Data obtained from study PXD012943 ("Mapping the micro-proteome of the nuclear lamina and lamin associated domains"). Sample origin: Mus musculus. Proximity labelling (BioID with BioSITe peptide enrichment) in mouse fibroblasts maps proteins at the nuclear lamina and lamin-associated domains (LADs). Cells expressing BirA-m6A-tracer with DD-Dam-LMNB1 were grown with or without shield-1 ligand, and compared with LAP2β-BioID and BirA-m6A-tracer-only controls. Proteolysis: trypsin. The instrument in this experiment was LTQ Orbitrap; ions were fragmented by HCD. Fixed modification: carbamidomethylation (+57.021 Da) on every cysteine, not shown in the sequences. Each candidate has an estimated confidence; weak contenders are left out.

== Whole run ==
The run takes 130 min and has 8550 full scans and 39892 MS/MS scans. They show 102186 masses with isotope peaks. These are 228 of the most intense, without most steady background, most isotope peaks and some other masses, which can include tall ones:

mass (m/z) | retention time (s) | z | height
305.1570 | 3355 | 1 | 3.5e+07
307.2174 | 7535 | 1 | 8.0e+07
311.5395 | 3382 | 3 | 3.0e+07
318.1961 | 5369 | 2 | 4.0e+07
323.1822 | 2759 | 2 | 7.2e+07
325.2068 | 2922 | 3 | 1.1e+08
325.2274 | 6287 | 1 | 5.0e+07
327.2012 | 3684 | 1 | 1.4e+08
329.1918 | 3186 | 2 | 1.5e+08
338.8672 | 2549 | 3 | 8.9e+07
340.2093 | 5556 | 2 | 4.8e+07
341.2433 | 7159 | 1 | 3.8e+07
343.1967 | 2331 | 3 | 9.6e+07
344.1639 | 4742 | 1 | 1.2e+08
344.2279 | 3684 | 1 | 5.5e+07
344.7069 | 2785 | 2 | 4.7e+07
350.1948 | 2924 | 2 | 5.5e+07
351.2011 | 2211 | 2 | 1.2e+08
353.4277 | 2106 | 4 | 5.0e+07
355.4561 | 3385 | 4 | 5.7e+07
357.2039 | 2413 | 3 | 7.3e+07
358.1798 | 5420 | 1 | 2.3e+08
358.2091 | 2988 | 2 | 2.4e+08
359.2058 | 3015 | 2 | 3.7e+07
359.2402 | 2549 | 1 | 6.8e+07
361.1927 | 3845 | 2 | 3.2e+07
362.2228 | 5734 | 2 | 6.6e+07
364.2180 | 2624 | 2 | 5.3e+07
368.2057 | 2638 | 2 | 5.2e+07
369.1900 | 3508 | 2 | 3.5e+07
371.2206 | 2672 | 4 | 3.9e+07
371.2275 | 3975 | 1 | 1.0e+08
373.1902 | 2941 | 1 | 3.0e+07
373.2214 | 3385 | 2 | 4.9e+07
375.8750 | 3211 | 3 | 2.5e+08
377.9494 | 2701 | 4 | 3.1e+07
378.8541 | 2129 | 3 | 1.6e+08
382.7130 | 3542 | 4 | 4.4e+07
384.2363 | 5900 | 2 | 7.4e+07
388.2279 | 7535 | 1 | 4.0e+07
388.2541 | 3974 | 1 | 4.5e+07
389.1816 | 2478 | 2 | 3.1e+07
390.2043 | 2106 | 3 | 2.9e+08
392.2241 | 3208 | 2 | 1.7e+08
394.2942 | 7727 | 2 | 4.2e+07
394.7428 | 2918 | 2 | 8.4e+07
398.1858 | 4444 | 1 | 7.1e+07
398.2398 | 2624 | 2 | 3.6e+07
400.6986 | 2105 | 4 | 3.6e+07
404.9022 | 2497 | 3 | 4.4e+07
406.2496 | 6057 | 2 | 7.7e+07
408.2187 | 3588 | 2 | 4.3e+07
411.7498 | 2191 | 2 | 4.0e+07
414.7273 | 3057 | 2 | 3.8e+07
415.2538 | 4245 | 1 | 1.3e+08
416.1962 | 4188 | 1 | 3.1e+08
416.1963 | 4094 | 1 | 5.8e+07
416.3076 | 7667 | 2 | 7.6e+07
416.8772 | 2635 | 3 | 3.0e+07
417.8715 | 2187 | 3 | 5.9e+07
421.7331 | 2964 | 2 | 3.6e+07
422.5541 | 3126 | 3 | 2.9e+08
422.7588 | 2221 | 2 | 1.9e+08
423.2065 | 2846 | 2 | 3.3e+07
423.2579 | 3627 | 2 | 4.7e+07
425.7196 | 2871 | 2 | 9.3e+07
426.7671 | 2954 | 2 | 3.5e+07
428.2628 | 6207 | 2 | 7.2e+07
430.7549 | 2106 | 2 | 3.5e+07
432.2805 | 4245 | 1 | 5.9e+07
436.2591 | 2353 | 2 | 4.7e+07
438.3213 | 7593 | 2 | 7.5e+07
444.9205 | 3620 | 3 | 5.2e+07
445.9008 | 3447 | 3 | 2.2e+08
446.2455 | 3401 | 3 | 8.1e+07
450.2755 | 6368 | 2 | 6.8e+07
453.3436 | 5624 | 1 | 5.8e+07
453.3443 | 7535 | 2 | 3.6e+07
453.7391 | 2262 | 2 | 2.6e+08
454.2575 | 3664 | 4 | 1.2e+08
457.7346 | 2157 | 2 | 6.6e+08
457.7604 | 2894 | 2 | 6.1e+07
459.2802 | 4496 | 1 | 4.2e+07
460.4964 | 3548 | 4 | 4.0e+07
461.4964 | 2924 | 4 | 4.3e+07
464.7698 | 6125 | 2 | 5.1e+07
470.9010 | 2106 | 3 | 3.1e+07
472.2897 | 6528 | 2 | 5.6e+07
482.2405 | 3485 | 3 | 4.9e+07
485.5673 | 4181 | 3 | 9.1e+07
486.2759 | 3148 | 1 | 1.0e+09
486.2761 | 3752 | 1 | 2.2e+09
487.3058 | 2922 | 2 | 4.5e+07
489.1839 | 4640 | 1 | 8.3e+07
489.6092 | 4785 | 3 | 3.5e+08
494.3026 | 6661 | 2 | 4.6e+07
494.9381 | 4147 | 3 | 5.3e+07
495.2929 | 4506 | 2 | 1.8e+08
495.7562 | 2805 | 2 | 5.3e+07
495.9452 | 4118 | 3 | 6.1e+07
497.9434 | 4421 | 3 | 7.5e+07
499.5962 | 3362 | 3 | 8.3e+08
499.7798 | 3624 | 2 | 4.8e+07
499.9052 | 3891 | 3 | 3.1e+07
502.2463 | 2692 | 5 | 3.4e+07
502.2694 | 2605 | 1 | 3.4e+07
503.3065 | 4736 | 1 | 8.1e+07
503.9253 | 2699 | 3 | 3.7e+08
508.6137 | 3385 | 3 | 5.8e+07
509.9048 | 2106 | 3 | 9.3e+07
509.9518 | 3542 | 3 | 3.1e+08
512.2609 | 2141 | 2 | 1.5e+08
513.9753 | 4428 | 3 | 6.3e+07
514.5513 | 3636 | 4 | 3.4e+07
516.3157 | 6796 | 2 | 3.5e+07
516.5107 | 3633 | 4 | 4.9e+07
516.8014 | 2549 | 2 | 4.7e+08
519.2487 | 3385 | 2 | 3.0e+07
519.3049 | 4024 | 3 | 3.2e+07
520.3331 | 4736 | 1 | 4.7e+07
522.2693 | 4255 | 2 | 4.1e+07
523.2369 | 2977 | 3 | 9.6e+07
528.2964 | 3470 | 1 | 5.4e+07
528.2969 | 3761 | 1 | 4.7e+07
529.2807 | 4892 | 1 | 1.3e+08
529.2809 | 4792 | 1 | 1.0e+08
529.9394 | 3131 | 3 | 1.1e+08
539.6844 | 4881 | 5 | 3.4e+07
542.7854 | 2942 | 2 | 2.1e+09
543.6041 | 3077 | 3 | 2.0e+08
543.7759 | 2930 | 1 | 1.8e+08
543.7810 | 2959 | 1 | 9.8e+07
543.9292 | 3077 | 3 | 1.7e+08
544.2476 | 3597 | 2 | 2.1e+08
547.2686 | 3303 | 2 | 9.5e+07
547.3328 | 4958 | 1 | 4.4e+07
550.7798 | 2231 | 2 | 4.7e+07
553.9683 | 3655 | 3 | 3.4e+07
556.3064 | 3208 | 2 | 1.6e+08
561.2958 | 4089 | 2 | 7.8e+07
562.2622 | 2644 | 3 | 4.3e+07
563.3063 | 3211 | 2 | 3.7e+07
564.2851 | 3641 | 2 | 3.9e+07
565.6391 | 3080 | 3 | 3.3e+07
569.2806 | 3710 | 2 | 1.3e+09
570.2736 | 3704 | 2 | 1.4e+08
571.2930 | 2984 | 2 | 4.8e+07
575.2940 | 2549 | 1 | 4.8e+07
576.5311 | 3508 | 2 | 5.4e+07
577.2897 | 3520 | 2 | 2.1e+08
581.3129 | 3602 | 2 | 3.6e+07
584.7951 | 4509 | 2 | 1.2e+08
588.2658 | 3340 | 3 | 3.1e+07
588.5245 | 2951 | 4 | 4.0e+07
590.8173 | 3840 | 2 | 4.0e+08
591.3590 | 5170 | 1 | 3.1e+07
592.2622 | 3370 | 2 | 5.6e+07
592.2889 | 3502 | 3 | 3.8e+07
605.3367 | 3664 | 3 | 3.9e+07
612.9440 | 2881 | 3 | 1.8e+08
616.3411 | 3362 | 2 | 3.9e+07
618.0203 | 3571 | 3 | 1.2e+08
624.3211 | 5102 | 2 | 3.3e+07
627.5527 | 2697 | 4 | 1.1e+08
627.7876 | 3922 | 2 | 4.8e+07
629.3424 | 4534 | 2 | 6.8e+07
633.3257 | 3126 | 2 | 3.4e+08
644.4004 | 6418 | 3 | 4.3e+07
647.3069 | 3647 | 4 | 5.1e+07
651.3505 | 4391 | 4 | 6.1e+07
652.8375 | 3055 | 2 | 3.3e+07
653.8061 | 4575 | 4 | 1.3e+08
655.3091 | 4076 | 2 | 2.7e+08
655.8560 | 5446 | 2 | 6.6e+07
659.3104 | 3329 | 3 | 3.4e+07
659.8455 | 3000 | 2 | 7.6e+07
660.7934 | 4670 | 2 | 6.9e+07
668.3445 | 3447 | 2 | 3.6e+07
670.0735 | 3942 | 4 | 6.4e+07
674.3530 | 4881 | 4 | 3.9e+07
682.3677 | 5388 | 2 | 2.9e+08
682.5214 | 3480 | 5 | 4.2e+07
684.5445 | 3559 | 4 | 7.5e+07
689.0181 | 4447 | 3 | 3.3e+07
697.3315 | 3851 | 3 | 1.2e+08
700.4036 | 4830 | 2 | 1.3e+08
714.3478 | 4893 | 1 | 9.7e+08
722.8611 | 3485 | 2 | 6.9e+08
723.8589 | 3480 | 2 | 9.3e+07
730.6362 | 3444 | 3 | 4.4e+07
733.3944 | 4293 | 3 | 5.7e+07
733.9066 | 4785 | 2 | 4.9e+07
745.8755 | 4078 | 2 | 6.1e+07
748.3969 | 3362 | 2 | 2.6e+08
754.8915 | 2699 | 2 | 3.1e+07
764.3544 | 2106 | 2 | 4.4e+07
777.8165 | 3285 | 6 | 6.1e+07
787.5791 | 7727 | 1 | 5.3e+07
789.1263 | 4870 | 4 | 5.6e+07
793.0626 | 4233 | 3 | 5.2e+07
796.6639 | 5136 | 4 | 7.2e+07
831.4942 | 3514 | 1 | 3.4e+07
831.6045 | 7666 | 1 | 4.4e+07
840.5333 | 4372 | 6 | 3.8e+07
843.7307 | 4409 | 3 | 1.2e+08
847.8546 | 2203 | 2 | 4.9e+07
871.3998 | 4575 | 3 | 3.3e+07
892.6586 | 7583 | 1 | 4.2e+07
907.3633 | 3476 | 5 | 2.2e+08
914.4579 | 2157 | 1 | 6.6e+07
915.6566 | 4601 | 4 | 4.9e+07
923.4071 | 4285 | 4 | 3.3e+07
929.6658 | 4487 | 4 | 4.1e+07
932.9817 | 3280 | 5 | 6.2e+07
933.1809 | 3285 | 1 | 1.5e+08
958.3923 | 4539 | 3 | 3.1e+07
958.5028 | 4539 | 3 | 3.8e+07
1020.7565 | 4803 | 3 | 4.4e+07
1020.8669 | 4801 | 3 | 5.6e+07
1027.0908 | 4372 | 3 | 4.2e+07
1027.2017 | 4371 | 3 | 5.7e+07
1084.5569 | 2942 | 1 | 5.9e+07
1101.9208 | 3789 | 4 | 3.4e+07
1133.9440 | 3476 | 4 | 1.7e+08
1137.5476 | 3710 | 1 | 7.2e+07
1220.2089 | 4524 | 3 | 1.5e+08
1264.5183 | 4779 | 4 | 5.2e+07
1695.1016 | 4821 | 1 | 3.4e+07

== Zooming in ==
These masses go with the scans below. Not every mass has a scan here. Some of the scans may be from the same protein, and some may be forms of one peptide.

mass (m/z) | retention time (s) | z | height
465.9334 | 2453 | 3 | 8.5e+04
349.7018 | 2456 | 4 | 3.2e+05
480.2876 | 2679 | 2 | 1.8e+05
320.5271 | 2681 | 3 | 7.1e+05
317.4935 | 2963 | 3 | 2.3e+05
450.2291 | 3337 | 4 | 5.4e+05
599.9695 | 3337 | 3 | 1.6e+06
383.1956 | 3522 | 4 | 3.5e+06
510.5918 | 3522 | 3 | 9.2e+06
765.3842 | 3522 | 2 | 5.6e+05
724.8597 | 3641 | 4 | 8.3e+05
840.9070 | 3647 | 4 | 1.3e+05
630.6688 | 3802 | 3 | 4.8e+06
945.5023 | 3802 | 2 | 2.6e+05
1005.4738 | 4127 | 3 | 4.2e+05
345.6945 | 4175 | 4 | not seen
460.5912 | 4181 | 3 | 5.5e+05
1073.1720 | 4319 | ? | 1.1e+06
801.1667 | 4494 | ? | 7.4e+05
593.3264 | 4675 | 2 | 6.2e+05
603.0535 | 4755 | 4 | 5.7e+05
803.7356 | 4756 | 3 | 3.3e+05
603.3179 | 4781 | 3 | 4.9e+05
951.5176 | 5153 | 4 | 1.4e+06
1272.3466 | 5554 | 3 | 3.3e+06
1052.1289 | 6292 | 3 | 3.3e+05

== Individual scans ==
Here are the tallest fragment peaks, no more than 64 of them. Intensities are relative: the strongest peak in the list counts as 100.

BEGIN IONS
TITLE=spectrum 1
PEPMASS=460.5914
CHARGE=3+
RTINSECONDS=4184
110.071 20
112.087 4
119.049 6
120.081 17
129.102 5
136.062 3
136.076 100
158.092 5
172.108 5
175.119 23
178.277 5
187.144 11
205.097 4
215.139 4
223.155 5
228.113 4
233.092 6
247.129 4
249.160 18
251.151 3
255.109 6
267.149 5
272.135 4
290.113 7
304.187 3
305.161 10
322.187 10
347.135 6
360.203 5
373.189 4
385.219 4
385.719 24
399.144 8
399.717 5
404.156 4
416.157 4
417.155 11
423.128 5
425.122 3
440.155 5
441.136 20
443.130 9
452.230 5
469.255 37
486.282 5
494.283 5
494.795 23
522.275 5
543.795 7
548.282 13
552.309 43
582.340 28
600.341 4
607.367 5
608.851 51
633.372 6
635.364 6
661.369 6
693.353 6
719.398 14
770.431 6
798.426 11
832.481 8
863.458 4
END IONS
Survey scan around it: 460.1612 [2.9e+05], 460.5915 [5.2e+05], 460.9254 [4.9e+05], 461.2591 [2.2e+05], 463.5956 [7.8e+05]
Best match: YIDRIHIFFR (secure, 99%)
Protein: Pre-mRNA-processing-splicing factor 8 (Prpf8, Q99PV0)
Fragment ions: 110.071 Imm-H | 112.087 Imm-R-NH3 | 120.081 Imm-F | 136.076 Imm-Y | 158.092 y1-NH3 | 175.119 y1 | 223.155 internal IH-CO | 249.160 a2 | 251.151 internal IH | 272.135 internal DR | 305.161 y2-NH3 | 322.187 y2 | 360.203 y5²⁺ | 385.219 internal IDR | 399.717 b6²⁺ | 452.230 y3-NH3 | 469.255 y3 | 486.282 y7-NH3²⁺ | 494.795 y7²⁺ | 522.275 internal DRIH | 543.795 y8-NH3²⁺ | 548.282 b4 | 552.309 y8²⁺ | 582.340 y4 | 600.341 y9-NH3²⁺ | 608.851 y9²⁺ | 633.372 a5 | 661.369 b5 | 719.398 y5 | 770.431 a6 | 798.426 b6 | 832.481 y6

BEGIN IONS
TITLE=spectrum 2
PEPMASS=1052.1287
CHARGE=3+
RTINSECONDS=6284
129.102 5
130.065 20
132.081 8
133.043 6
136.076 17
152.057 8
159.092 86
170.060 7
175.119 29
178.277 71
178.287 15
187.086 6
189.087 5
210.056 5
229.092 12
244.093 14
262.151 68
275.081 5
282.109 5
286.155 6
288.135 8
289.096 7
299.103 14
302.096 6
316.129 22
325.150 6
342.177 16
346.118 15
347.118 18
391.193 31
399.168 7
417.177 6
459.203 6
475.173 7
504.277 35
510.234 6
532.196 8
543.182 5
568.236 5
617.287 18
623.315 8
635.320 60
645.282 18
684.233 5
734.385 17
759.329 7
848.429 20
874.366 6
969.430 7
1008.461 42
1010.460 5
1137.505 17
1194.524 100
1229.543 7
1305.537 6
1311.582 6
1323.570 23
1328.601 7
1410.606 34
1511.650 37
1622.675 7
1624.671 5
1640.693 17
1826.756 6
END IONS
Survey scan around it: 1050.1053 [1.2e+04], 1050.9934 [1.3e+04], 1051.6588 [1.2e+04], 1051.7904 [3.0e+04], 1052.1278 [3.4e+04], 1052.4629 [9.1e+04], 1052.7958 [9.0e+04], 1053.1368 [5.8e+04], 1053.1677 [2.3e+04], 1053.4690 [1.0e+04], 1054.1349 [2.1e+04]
Best match: WCQGINNLQDVWETSEGECNVMLESR (secure, 99%)
Protein: Pre-mRNA-processing-splicing factor 8 (Prpf8, Q99PV0)
Fragment ions: 133.043 Imm-C(cam) | 159.092 Imm-W | 175.119 y1 | 189.087 internal TS | 229.092 internal NN | 244.093 internal QD | 262.151 y2 | 275.081 internal CN | 286.155 internal VW | 288.135 internal WE-CO | 289.096 internal CQ | 316.129 internal WE | 342.177 internal INN | 346.118 internal CQG | 347.118 b2 | 391.193 y3 | 399.168 internal WET-H2O | 417.177 internal WET | 459.203 internal CQGI | 475.173 b3 | 504.277 y4 | 532.196 b4 | 617.287 a5 | 635.320 y5 | 645.282 b5 | 734.385 y6 | 759.329 b6 | 848.429 y7 | 969.430 b8-NH3 | 1008.461 y8 | 1137.505 y9 | 1194.524 y10 | 1229.543 b10 | 1311.582 b11-NH3 | 1323.570 y11 | 1328.601 b11 | 1410.606 y12 | 1511.650 y13 | 1622.675 y14-H2O | 1640.693 y14 | 1826.756 y15

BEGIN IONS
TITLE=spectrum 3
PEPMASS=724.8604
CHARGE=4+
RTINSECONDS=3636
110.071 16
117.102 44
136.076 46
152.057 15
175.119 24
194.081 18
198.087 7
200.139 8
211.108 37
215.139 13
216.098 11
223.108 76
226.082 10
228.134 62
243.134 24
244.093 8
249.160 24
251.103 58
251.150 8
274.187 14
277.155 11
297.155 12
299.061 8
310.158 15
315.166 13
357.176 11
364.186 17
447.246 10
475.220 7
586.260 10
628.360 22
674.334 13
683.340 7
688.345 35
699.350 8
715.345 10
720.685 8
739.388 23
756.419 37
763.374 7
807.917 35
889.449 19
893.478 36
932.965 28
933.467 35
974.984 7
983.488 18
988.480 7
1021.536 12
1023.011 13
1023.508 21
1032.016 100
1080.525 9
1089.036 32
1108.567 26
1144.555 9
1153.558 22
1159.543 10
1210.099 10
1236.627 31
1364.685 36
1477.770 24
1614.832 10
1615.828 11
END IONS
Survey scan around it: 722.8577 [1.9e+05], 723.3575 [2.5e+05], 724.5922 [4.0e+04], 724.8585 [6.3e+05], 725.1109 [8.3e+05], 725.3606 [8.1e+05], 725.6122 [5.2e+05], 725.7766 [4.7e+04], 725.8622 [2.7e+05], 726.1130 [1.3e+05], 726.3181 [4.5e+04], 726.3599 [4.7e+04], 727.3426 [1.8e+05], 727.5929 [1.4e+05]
Best match: VQSYLENPTSYHLQQSQHQK(bio)VR (probable, 90%)
Protein: Transcription factor EB (Tfeb, Q9R210)
Fragment ions: 110.071 Imm-H | 136.076 Imm-Y | 175.119 y1 | 198.087 internal QS-H2O | 200.139 a2 | 211.108 b2-NH3 | 215.139 internal LE-CO | 216.098 internal QS | 223.108 internal SY-CO | 226.082 internal EN-H2O | 228.134 b2 | 243.134 internal LE | 244.093 internal EN | 249.160 internal YL-CO | 251.103 internal SY | 251.150 internal HL | 274.187 y2 | 277.155 internal YL | 297.155 b3-H2O | 315.166 b3 | 357.176 internal LEN | 364.186 internal SYL | 447.246 y5²⁺ | 586.260 internal PTSYH | 628.360 y3 | 674.334 y9-NH3²⁺ | 688.345 y15³⁺ | 699.350 internal PTSYHL | 739.388 y10²⁺ | 756.419 y4 | 807.917 y11²⁺ | 889.449 y12²⁺ | 893.478 y5 | 932.965 y13²⁺ | 933.467 y13²⁺ iso1 | 974.984 y14-NH3²⁺ | 983.488 y14²⁺ | 1021.536 y6 | 1023.011 y15-H2O²⁺ | 1023.508 y15-NH3²⁺ | 1032.016 y15²⁺ | 1080.525 y16-NH3²⁺ | 1089.036 y16²⁺ | 1108.567 y7 | 1144.555 y17-H2O²⁺ | 1153.558 y17²⁺ | 1210.099 y18²⁺ | 1236.627 y8 | 1364.685 y9 | 1477.770 y10 | 1614.832 y11 | 1615.828 y11 iso1

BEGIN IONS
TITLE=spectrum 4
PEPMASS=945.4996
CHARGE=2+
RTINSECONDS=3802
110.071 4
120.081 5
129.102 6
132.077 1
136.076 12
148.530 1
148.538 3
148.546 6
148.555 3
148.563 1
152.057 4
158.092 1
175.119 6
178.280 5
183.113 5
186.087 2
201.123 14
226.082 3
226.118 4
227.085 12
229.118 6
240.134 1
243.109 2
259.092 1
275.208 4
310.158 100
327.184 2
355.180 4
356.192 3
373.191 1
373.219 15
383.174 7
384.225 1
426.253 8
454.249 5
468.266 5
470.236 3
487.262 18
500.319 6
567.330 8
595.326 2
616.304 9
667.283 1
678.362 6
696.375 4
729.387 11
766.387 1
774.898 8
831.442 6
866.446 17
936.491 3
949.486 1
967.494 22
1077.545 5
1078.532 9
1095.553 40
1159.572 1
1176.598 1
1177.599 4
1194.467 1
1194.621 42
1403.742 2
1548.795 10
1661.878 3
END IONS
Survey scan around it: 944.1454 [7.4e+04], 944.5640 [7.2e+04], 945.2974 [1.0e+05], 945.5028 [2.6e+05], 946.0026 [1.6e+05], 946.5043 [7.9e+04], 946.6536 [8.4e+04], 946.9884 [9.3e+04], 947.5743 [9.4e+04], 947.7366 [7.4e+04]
Best match: EVLK(bio)VQTHLENPTR (probable, 90%)
Protein: Transcription factor E3 (Tfe3, Q64092)
Fragment ions: 110.071 Imm-H | 158.092 y1-NH3 | 175.119 y1 | 201.123 a2 | 229.118 b2 | 356.192 y3-NH3 | 373.219 y3 | 426.253 internal K(bio)V-CO | 454.249 internal K(bio)V | 468.266 internal LK(bio) | 470.236 y4-NH3 | 487.262 y4 | 567.330 internal VLK(bio) | 616.304 y5 | 678.362 b4-H2O | 696.375 b4 | 729.387 y6 | 766.387 y11-NH3²⁺ | 774.898 y11²⁺ | 831.442 y12²⁺ | 866.446 y7 | 936.491 prec-H2O²⁺ | 949.486 y8-H2O | 967.494 y8 | 1077.545 y9-H2O | 1078.532 y9-NH3 | 1095.553 y9 | 1177.599 y10-NH3 | 1194.621 y10 | 1403.742 b10 | 1548.795 y11 | 1661.878 y12

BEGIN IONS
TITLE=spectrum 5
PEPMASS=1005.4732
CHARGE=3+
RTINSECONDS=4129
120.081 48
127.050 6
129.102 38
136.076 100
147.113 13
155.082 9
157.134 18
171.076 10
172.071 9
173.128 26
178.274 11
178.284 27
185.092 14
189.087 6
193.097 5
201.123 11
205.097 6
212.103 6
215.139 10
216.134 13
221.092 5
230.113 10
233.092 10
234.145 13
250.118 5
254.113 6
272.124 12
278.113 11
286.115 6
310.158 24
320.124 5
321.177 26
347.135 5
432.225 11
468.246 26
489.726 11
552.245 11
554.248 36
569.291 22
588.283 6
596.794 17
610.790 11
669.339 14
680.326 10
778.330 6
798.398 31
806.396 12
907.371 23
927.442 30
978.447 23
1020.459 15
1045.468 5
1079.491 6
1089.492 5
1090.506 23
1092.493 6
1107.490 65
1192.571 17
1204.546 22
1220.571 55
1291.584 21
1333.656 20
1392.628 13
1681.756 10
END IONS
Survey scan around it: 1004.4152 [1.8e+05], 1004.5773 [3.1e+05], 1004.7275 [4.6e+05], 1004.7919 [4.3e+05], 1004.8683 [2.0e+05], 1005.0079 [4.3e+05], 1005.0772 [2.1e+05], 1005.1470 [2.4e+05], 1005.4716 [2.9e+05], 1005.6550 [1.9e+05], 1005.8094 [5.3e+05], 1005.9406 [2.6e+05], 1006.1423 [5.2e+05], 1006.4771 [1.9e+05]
Best match: TVNK(bio)HGDEIITSTTSNYETQTFSSK (probable, 90%)
Protein: Pre-mRNA-processing-splicing factor 8 (Prpf8, Q99PV0)
Fragment ions: 120.081 Imm-F | 129.102 y1-H2O | 136.076 Imm-Y | 147.113 y1 | 171.076 internal TS-H2O | 173.128 a2 | 189.087 internal TS | 201.123 b2 | 212.103 internal TQ-H2O | 215.139 internal IT | 216.134 y2-H2O | 230.113 internal TQ | 234.145 y2 | 250.118 internal NY-CO | 278.113 internal NY | 321.177 y3 | 468.246 y4 | 489.726 b7²⁺ | 554.248 b8²⁺ | 569.291 y5 | 610.790 b9²⁺ | 669.339 b4 | 680.326 y6-NH3 | 798.398 y7 | 806.396 b5 | 927.442 y8 | 978.447 b7 | 1079.491 a8 | 1090.506 y9 | 1107.490 b8 | 1192.571 a9 | 1204.546 y10 | 1220.571 b9 | 1291.584 y11 | 1333.656 b10 | 1392.628 y12 | 1681.756 y15

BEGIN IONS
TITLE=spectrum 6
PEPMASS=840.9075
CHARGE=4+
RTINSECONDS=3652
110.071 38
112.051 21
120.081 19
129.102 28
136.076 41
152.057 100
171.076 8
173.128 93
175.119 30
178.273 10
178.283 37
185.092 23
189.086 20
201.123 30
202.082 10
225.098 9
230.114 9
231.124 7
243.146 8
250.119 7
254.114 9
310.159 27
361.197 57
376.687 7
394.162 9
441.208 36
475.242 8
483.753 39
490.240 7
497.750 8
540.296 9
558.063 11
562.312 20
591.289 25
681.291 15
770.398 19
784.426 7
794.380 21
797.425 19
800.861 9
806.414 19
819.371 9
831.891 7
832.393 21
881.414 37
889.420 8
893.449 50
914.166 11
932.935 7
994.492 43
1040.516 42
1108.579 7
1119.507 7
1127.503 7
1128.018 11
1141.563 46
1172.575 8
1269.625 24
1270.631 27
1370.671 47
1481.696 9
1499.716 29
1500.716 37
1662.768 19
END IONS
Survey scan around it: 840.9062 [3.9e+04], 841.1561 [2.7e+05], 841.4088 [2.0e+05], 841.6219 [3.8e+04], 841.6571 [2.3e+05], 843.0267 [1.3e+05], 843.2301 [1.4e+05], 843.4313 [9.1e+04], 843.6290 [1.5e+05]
Best match: TVNKHGDEIITSTTSNYETQTFSSKTEWR (secure, 99%)
Protein: Pre-mRNA-processing-splicing factor 8 (Prpf8, Q99PV0)
Fragment ions: 110.071 Imm-H | 120.081 Imm-F | 136.076 Imm-Y | 171.076 internal TS-H2O | 173.128 a2 | 175.119 y1 | 189.086 internal TS | 201.123 b2 | 202.082 internal SN | 230.114 internal TQ | 243.146 internal NK | 361.197 y2 | 376.687 b7²⁺ | 394.162 internal YET | 441.208 b8²⁺ | 490.240 y3 | 497.750 b9²⁺ | 562.312 b5-H2O | 591.289 y4 | 806.414 y6 | 831.891 y13²⁺ | 881.414 b8 | 893.449 y7 | 994.492 b9 | 1040.516 y8 | 1141.563 y9 | 1269.625 y10 | 1270.631 y10 iso1 | 1370.671 y11 | 1481.696 y12-H2O | 1499.716 y12 | 1500.716 b27²⁺ | 1662.768 y13

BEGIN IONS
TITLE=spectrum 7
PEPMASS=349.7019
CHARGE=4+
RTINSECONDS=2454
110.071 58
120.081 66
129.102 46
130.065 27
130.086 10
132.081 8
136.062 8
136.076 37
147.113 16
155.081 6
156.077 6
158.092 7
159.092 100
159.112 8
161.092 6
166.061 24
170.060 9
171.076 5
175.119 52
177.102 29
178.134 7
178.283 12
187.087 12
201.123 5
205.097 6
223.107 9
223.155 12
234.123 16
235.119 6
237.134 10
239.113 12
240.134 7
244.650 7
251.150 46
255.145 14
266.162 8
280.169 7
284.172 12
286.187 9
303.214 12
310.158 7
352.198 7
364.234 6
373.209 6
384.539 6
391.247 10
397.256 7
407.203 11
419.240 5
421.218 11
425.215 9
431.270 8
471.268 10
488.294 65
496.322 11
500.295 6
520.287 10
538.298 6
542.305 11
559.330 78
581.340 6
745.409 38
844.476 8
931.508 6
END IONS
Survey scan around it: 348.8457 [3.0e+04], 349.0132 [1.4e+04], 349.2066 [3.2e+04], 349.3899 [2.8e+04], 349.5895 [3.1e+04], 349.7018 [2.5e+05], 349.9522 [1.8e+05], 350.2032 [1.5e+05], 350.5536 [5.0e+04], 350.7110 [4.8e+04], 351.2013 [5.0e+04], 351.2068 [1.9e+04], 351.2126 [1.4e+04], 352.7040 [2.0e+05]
Best match: IIHTSVWAGQKR (probable, 95%)
Protein: Pre-mRNA-processing-splicing factor 8 (Prpf8, Q99PV0)
Fragment ions: 110.071 Imm-H | 158.092 y1-NH3 | 159.092 Imm-W | 175.119 y1 | 223.155 internal IH-CO | 239.113 internal HT | 244.650 y4²⁺ | 251.150 internal IH | 280.169 y5²⁺ | 286.187 y2-NH3 | 303.214 y2 | 352.198 internal IHT | 364.234 b3 | 373.209 y6²⁺ | 425.215 internal HTSV | 431.270 y3 | 471.268 y4-NH3 | 488.294 y4 | 542.305 y5-NH3 | 559.330 y5 | 745.409 y6 | 844.476 y7 | 931.508 y8

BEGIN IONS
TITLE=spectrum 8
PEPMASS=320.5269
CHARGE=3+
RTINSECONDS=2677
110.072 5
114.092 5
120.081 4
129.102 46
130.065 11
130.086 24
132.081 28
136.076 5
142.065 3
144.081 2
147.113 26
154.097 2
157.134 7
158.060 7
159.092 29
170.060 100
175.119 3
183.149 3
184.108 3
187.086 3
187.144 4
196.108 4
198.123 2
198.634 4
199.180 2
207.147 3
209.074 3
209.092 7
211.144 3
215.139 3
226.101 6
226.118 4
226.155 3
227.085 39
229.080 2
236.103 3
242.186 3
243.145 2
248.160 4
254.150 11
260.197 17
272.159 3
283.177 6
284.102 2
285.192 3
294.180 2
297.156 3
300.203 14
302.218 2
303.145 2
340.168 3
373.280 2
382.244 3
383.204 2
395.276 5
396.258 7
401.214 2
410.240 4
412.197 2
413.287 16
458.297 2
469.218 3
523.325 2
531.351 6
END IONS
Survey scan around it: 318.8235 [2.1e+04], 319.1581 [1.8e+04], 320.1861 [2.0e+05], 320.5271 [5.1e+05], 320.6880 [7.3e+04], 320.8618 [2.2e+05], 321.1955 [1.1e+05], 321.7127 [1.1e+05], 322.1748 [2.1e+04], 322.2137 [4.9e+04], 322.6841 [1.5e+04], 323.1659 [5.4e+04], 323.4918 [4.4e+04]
Best match: WNKGTILK (secure, 98%)
Protein: Transcription factor E3 (Tfe3, Q64092) (or a close relative)
Fragment ions: 129.102 y1-H2O | 130.086 y1-NH3 | 147.113 y1 | 159.092 Imm-W | 187.144 y3²⁺ | 242.186 y2-H2O | 254.150 internal GTI-H2O | 260.197 y2 | 272.159 internal GTI | 284.102 b2-NH3 | 373.280 y3 | 401.214 internal NKGT | 412.197 b3-NH3 | 469.218 b4-NH3 | 531.351 y5

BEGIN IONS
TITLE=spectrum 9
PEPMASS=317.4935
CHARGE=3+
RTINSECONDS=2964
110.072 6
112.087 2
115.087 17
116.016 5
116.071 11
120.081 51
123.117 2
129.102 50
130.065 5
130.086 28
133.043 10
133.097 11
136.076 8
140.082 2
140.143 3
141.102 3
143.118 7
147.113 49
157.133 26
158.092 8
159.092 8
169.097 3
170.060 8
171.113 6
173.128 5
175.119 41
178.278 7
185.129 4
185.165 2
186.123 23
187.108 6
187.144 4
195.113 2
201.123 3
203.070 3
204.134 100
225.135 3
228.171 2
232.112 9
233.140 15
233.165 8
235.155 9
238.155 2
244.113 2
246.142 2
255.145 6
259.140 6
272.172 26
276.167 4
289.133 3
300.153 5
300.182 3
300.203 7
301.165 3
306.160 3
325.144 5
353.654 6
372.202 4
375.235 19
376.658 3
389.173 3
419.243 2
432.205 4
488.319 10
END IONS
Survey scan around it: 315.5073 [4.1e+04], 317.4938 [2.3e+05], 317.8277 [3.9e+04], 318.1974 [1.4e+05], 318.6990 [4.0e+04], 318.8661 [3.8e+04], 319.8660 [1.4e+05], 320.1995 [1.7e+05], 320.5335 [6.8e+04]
Best match: GKWFCPR (probable, 95%)
Protein: Inhibitor of growth protein 4 (Ing4, Q8C0D7) (or a close relative)
Fragment ions: 112.087 Imm-R-NH3 | 120.081 Imm-F | 133.043 Imm-C(cam) | 158.092 y1-NH3 | 159.092 Imm-W | 169.097 b2-NH3 | 175.119 y1 | 186.123 b2 | 255.145 y2-NH3 | 272.172 y2 | 372.202 b3 | 432.205 y3

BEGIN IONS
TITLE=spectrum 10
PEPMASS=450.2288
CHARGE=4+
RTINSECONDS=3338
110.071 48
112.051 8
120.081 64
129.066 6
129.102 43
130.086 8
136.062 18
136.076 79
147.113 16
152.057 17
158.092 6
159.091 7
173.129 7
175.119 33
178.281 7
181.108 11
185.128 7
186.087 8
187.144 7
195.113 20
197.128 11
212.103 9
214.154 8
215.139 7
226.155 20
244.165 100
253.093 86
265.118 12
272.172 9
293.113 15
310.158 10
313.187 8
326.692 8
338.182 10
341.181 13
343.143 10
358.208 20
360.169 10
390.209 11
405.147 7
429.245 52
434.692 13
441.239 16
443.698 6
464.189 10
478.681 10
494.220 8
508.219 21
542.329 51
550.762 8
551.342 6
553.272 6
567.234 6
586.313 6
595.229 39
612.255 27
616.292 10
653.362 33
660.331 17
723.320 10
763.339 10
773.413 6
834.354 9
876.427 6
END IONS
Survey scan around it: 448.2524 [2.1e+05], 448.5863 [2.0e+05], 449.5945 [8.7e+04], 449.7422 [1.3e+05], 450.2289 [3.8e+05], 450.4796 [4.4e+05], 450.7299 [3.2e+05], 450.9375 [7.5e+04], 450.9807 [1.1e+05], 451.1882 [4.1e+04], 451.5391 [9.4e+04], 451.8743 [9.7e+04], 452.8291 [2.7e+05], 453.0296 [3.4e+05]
Best match: HDPNMKYELQLANPK (secure, 99%)
Protein: Pre-mRNA-processing-splicing factor 8 (Prpf8, Q99PV0)
Fragment ions: 110.071 Imm-H | 129.102 y1-H2O | 130.086 y1-NH3 | 136.076 Imm-Y | 147.113 y1 | 158.092 internal AN-CO | 185.128 internal LA | 186.087 internal AN | 212.103 internal PN | 226.155 y2-H2O | 244.165 y2 | 253.093 b2 | 265.118 internal YE-CO | 293.113 internal YE | 313.187 internal QLA | 341.181 y3-NH3 | 343.143 internal PNM | 358.208 y3 | 429.245 y4 | 434.692 b7-H2O²⁺ | 443.698 b7²⁺ | 464.189 b4 | 508.219 b8²⁺ | 542.329 y5 | 567.234 a5 | 595.229 b5 | 653.362 y6-NH3 | 723.320 b6 | 763.339 internal PNMKYE | 773.413 y13²⁺

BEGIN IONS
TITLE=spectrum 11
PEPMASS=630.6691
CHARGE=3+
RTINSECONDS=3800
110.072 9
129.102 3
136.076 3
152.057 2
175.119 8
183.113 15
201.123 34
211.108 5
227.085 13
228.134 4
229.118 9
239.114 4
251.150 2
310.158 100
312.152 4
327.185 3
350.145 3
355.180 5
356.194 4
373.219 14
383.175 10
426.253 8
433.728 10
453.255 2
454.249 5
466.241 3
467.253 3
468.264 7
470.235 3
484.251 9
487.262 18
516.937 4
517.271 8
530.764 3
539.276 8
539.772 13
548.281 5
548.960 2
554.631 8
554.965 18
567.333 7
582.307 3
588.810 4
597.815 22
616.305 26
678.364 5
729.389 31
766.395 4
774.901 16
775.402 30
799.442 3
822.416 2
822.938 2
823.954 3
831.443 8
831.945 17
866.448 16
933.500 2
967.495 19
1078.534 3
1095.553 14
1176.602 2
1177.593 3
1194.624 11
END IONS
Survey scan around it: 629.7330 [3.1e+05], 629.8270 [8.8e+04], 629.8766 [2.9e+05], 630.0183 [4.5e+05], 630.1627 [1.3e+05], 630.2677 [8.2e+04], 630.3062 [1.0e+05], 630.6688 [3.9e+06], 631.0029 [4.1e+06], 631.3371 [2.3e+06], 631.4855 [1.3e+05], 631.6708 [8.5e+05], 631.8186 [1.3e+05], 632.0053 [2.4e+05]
Same neutral mass as scan 4, at another charge and at about the same time. The peaks in common include scan 4's y5, y6, y7, y8, y9, y10, y11²⁺ and y12²⁺.
Best match: EVLK(bio)VQTHLENPTR (probable, 90%)
Protein: Transcription factor E3 (Tfe3, Q64092)
Fragment ions: 110.072 Imm-H | 175.119 y1 | 201.123 a2 | 211.108 b2-H2O | 228.134 internal VQ | 229.118 b2 | 239.114 internal TH | 251.150 internal HL | 356.194 y3-NH3 | 373.219 y3 | 426.253 internal K(bio)V-CO | 433.728 y7²⁺ | 454.249 internal K(bio)V | 466.241 internal VQTH | 468.264 internal LK(bio) | 470.235 y4-NH3 | 484.251 y8²⁺ | 487.262 y4 | 516.937 y11³⁺ | 539.276 y9-H2O²⁺ | 539.772 y9-NH3²⁺ | 548.281 y9²⁺ | 554.631 y12³⁺ | 567.333 internal VLK(bio) | 582.307 internal K(bio)VQ | 588.810 y10-H2O²⁺ | 597.815 y10²⁺ | 616.305 y5 | 678.364 b4-H2O | 729.389 y6 | 766.395 y11-NH3²⁺ | 774.901 y11²⁺ | 775.402 y11²⁺ iso1 | 831.443 y12²⁺ | 866.448 y7 | 967.495 y8 | 1078.534 y9-NH3 | 1095.553 y9 | 1176.602 y10-H2O | 1177.593 y10-NH3 | 1194.624 y10

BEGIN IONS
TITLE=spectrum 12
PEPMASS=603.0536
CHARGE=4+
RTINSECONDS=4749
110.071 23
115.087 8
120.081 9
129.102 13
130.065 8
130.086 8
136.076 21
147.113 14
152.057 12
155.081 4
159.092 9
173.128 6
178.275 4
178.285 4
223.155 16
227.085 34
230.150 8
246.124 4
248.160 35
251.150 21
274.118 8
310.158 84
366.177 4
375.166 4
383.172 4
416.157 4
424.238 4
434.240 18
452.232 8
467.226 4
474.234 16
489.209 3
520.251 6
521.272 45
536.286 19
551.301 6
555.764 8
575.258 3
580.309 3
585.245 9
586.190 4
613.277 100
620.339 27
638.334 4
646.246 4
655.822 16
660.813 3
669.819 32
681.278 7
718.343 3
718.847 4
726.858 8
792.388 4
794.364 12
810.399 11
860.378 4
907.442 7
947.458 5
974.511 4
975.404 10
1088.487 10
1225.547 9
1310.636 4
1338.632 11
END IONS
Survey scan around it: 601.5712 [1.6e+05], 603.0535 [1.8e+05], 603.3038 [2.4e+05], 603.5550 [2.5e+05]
Best match: HLDTLTEHYDIPK(bio)VSWTK (probable, 90%)
Protein: Protein FAM32A (Fam32a, Q9CR80)
Fragment ions: 110.071 Imm-H | 129.102 y1-H2O | 130.086 y1-NH3 | 136.076 Imm-Y | 147.113 y1 | 159.092 Imm-W | 223.155 a2 | 230.150 y2-H2O | 246.124 internal SW-CO | 248.160 y2 | 251.150 b2 | 274.118 internal SW | 366.177 b3 | 375.166 internal SWT | 416.157 internal HYD | 424.238 internal PK(bio)-CO | 434.240 y3 | 452.232 internal PK(bio) | 467.226 b4 | 474.234 b8²⁺ | 521.272 y4 | 536.286 y7²⁺ | 551.301 internal PK(bio)V | 555.764 b9²⁺ | 580.309 b5 | 613.277 b10²⁺ | 620.339 y5 | 638.334 internal PK(bio)VS | 660.813 b11-H2O²⁺ | 669.819 b11²⁺ | 718.343 b12²⁺ | 718.847 b12²⁺ iso1 | 792.388 b7-H2O | 810.399 b7 | 947.458 b8 | 974.511 y6 | 1225.547 b10 | 1310.636 a11 | 1338.632 b11

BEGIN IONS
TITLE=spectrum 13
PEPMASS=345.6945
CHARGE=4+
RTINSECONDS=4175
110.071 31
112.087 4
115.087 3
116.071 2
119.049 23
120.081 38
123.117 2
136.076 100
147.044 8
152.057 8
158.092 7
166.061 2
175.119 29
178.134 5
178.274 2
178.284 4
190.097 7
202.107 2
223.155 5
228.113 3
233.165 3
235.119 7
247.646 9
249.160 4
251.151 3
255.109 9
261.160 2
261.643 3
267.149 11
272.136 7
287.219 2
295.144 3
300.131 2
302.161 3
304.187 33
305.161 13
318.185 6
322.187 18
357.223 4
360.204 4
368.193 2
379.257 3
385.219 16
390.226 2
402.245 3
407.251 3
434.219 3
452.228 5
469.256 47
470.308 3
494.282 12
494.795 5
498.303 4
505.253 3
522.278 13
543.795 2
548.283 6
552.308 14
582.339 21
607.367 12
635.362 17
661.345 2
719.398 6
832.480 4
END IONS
Same neutral mass as scan 1, in a different charge state and at about the same time. Recurring here: that scan's y2, y3, y4, y5, y5²⁺, y6, y7²⁺ and y8²⁺.
Best match: YIDRIHIFFR (secure, 99%)
Protein: Pre-mRNA-processing-splicing factor 8 (Prpf8, Q99PV0)
Fragment ions: 110.071 Imm-H | 112.087 Imm-R-NH3 | 120.081 Imm-F | 136.076 Imm-Y | 158.092 y1-NH3 | 175.119 y1 | 223.155 internal IH-CO | 233.165 internal IF-CO | 249.160 a2 | 251.151 internal IH | 261.160 internal IF | 267.149 internal FF-CO | 272.136 internal DR | 295.144 internal FF | 305.161 y2-NH3 | 322.187 y2 | 360.204 y5²⁺ | 385.219 internal IDR | 407.251 internal RIH | 452.228 y3-NH3 | 469.256 y3 | 494.795 y7²⁺ | 498.303 internal IDRI | 522.278 internal DRIH | 543.795 y8-NH3²⁺ | 548.283 b4 | 552.308 y8²⁺ | 582.339 y4 | 719.398 y5 | 832.480 y6

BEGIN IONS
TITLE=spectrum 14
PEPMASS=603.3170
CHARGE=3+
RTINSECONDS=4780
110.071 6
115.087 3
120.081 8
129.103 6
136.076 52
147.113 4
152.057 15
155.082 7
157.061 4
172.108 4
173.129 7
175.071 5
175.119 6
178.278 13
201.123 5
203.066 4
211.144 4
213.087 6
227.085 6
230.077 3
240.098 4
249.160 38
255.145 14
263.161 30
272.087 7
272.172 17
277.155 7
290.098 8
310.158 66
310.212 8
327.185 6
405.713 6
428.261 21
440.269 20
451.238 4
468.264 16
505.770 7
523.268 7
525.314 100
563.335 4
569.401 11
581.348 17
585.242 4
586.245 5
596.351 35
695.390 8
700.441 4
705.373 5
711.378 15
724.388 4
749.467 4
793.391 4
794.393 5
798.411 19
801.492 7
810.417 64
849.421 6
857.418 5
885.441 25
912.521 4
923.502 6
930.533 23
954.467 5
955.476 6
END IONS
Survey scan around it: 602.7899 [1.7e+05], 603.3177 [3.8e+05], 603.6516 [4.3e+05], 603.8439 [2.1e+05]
Best match: K(bio)ILNDLSSDAPGVPR (probable, 85%); something unlisted (outside chance, 15%)
Protein: Cyclic AMP-responsive element-binding protein 1 (Creb1, Q01147)
Fragment ions: 155.082 internal PG | 157.061 internal SS-H2O | 173.129 internal LS-CO | 175.071 internal SS | 175.119 y1 | 201.123 internal LS | 203.066 internal SD | 230.077 internal ND | 255.145 y2-NH3 | 263.161 y5²⁺ | 272.087 internal SSD-H2O | 272.172 y2 | 290.098 internal SSD | 327.185 a1 | 405.713 b5²⁺ | 428.261 y4 | 440.269 a2 | 451.238 b2-NH3 | 468.264 b2 | 505.770 b7²⁺ | 525.314 y5 | 563.335 b3-H2O | 581.348 b3 | 596.351 y6 | 695.390 b4 | 711.378 y7 | 793.391 b5-NH3 | 798.411 y8 | 810.417 b5 | 885.441 y9 | 923.502 b6

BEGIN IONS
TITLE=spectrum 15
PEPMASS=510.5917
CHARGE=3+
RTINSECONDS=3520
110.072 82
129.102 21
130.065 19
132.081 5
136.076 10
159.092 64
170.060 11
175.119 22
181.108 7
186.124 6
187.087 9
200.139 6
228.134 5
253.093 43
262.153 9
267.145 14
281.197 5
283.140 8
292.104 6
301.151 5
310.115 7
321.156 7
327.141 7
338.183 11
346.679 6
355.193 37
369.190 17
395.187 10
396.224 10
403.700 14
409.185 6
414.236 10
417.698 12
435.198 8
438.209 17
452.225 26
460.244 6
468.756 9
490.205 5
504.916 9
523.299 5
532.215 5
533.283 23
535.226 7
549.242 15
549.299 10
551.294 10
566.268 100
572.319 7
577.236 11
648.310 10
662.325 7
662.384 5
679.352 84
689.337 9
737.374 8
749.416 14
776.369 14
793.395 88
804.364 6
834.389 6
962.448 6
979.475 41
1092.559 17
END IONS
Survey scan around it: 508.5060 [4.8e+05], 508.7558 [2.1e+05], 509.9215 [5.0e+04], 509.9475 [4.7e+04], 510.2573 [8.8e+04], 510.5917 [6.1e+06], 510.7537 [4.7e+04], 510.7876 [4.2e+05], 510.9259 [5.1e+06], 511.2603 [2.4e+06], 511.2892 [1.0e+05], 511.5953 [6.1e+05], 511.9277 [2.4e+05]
Best match: HDGKLWNLNNYR (secure, 99%)
Protein: Pre-mRNA-processing-splicing factor 8 (Prpf8, Q99PV0)
Fragment ions: 110.072 Imm-H | 136.076 Imm-Y | 159.092 Imm-W | 175.119 y1 | 186.124 internal GK | 200.139 internal NL-CO | 228.134 internal NL | 253.093 b2 | 267.145 b5-H2O²⁺ | 292.104 b3-H2O | 301.151 internal DGK | 310.115 b3 | 321.156 y2-NH3 | 338.183 y2 | 369.190 b6²⁺ | 414.236 internal DGKL | 417.698 b7-NH3²⁺ | 435.198 y3-NH3 | 438.209 b4 | 452.225 y3 | 504.916 prec-NH3³⁺ | 523.299 a5 | 533.283 b5-H2O | 549.242 y4-NH3 | 551.294 b5 | 566.268 y4 | 662.325 y5-NH3 | 679.352 y5 | 737.374 b6 | 776.369 y6-NH3 | 793.395 y6 | 834.389 b7-NH3 | 962.448 y7-NH3 | 979.475 y7 | 1092.559 y8

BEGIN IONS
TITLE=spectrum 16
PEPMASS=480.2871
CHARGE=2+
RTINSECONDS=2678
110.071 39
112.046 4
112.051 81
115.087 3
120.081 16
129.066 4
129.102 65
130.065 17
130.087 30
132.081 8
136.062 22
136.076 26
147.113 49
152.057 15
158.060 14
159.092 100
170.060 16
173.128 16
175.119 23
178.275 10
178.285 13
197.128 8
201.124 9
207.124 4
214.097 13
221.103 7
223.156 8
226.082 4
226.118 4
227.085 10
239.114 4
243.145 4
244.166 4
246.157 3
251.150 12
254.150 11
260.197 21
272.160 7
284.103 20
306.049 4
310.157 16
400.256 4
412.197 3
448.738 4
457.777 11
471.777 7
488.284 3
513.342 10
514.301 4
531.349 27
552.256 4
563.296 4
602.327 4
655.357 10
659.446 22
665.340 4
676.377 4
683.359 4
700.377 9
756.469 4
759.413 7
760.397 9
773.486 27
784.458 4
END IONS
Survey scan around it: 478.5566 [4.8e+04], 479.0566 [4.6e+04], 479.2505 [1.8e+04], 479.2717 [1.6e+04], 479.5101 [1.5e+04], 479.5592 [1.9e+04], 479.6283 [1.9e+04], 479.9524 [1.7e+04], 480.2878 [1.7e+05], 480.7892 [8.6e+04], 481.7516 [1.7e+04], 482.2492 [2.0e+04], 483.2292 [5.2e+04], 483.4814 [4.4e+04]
Same neutral mass as scan 8, in a different charge state and at about the same time. Shared peaks include scan 8's y1, y2 and y5.
Best match: WNKGTILK (secure, 99%)
Protein: Transcription factor E3 (Tfe3, Q64092) (or a close relative)
Fragment ions: 129.102 y1-H2O | 130.087 y1-NH3 | 147.113 y1 | 159.092 Imm-W | 254.150 internal GTI-H2O | 260.197 y2 | 272.160 internal GTI | 284.103 b2-NH3 | 400.256 internal KGTI | 412.197 b3-NH3 | 471.777 prec-NH3²⁺ | 513.342 y5-H2O | 531.349 y5 | 659.446 y6 | 700.377 b6 | 773.486 y7

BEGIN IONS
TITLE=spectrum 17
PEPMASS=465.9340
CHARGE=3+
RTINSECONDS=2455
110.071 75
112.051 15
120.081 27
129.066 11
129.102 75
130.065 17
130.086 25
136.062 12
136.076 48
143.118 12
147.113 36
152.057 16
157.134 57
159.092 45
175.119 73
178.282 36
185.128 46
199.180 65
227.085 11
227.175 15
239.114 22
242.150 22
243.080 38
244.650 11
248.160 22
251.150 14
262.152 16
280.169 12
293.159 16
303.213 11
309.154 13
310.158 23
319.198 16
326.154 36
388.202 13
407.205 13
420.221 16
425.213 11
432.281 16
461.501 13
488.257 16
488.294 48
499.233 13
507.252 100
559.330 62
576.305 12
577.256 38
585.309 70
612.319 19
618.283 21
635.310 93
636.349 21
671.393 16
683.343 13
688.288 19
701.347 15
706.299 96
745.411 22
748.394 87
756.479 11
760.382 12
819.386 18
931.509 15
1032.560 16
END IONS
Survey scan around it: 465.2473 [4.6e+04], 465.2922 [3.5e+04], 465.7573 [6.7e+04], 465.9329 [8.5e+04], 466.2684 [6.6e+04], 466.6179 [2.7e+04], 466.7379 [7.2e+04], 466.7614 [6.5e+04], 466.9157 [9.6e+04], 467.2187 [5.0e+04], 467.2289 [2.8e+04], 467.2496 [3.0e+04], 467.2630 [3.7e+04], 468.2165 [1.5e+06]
Same neutral mass as scan 7, in a different charge state and at about the same time. The peaks in common include that scan's y1, y2, y4, y4²⁺, y5, y5²⁺, y6 and y8.
Best match: IIHTSVWAGQKR (secure, 99%)
Protein: Pre-mRNA-processing-splicing factor 8 (Prpf8, Q99PV0)
Fragment ions: 110.071 Imm-H | 159.092 Imm-W | 175.119 y1 | 199.180 a2 | 227.175 b2 | 244.650 y4²⁺ | 280.169 y5²⁺ | 303.213 y2 | 425.213 internal HTSV | 488.294 y4 | 559.330 y5 | 576.305 y10-H2O²⁺ | 585.309 y10²⁺ | 745.411 y6 | 931.509 y8 | 1032.560 y9

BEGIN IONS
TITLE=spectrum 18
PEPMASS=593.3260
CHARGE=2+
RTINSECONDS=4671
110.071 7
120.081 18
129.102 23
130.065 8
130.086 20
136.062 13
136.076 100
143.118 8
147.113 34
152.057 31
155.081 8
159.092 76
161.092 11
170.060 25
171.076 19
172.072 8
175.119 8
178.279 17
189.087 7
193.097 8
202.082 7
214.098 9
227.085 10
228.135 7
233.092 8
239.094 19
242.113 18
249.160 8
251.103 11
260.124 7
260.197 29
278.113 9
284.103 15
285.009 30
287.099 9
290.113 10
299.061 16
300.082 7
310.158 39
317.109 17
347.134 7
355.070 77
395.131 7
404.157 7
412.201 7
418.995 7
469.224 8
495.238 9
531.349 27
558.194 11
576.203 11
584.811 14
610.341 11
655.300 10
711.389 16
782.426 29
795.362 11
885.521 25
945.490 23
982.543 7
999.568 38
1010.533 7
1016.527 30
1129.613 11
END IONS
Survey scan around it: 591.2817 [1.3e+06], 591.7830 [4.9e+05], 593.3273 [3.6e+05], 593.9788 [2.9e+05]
Compared with scan 16, the neutral mass is about 226.08 Da heavier. Shared peaks include that scan's y1, y2 and y5. Moved by the same mass: scan 16's y6 to 885.521, y7 to 999.568.
Best match: WNK(bio)GTILK (probable, 90%)
Protein: Transcription factor E3 (Tfe3, Q64092) (or a close relative)
Fragment ions: 129.102 y1-H2O | 130.086 y1-NH3 | 147.113 y1 | 159.092 Imm-W | 260.197 y2 | 284.103 b2-NH3 | 531.349 y5 | 584.811 prec-NH3²⁺ | 655.300 b3 | 795.362 b5-H2O | 885.521 y6 | 982.543 y7-NH3 | 999.568 y7

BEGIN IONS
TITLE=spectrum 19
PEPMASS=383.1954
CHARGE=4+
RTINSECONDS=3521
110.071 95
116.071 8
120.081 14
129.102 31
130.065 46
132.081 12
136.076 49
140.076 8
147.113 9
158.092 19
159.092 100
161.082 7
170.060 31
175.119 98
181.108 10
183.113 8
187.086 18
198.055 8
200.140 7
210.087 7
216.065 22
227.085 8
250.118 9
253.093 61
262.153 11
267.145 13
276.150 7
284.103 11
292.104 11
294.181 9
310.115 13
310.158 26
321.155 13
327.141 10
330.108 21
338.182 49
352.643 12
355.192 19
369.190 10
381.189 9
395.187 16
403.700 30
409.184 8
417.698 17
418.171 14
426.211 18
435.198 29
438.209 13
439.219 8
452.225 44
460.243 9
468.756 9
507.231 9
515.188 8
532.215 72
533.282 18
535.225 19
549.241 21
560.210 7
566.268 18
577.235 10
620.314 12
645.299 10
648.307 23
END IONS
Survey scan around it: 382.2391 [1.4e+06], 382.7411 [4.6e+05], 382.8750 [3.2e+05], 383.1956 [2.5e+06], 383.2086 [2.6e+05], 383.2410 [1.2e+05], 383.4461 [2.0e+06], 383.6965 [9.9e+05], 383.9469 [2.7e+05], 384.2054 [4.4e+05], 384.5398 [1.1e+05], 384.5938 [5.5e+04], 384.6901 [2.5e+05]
The same neutral mass as scan 15, in a different charge state and at about the same time. Shared peaks include that scan's b2, b3, b4, b6²⁺, y1, y2, y3 and y4.
Best match: HDGKLWNLNNYR (secure, 99%)
Protein: Pre-mRNA-processing-splicing factor 8 (Prpf8, Q99PV0)
Fragment ions: 110.071 Imm-H | 136.076 Imm-Y | 158.092 y1-NH3 | 159.092 Imm-W | 161.082 y2-NH3²⁺ | 175.119 y1 | 253.093 b2 | 267.145 b5-H2O²⁺ | 276.150 b5²⁺ | 292.104 b3-H2O | 310.115 b3 | 321.155 y2-NH3 | 338.182 y2 | 369.190 b6²⁺ | 417.698 b7-NH3²⁺ | 426.211 b7²⁺ | 435.198 y3-NH3 | 438.209 b4 | 452.225 y3 | 533.282 b5-H2O | 549.241 y4-NH3 | 566.268 y4

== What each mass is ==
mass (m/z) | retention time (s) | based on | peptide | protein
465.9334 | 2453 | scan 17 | IIHTSVWAGQKR | Prpf8
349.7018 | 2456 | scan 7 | IIHTSVWAGQKR | Prpf8
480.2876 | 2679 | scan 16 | WNKGTILK | Tfe3 (or a close relative)
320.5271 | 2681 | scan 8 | WNKGTILK | Tfe3 (or a close relative)
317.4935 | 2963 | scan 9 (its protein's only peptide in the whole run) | GKWFCPR | Ing4 (or a close relative) (rests on one peptide)
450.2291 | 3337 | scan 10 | HDPNMKYELQLANPK | Prpf8
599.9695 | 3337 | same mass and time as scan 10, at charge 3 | HDPNMKYELQLANPK | Prpf8
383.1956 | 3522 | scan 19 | HDGKLWNLNNYR | Prpf8
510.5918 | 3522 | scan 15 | HDGKLWNLNNYR | Prpf8
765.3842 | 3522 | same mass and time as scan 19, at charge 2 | HDGKLWNLNNYR | Prpf8
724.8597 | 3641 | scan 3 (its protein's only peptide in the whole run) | VQSYLENPTSYHLQQSQHQK(bio)VR | Tfeb (rests on one peptide)
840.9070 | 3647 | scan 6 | TVNKHGDEIITSTTSNYETQTFSSKTEWR | Prpf8
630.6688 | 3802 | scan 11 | EVLK(bio)VQTHLENPTR | Tfe3
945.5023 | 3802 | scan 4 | EVLK(bio)VQTHLENPTR | Tfe3
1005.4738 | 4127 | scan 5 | TVNK(bio)HGDEIITSTTSNYETQTFSSK | Prpf8
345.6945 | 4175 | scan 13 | YIDRIHIFFR | Prpf8
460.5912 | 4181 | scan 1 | YIDRIHIFFR | Prpf8
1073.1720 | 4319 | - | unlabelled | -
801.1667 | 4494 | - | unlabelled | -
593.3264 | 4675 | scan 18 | WNK(bio)GTILK | Tfe3 (or a close relative)
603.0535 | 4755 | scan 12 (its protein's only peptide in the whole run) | HLDTLTEHYDIPK(bio)VSWTK | Fam32a (rests on one peptide)
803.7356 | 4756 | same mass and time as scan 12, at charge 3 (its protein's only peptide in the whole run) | HLDTLTEHYDIPK(bio)VSWTK | Fam32a (rests on one peptide)
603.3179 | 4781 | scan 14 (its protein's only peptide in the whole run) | K(bio)ILNDLSSDAPGVPR | Creb1 (rests on one peptide)
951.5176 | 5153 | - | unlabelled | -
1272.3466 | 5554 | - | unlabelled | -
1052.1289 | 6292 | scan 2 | WCQGINNLQDVWETSEGECNVMLESR | Prpf8

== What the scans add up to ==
- Scans 1, 2, 5, 6, 7, 10, 13, 15, 17 and 19: 7 peptides of Pre-mRNA-processing-splicing factor 8 (Prpf8, Q99PV0). These scans cover residues 955-980, 1091-1100, 1460-1471, 1821-1832, 2046-2074 and 2288-2302 of its 2335 residues.
- Scans 4, 8, 11, 16 and 18: 2 peptides of Transcription factor E3 (Tfe3, Q64092). These scans cover residues 174-187 and 382-389 of its 572 residues. 1 of the peptides could also come from a close relative.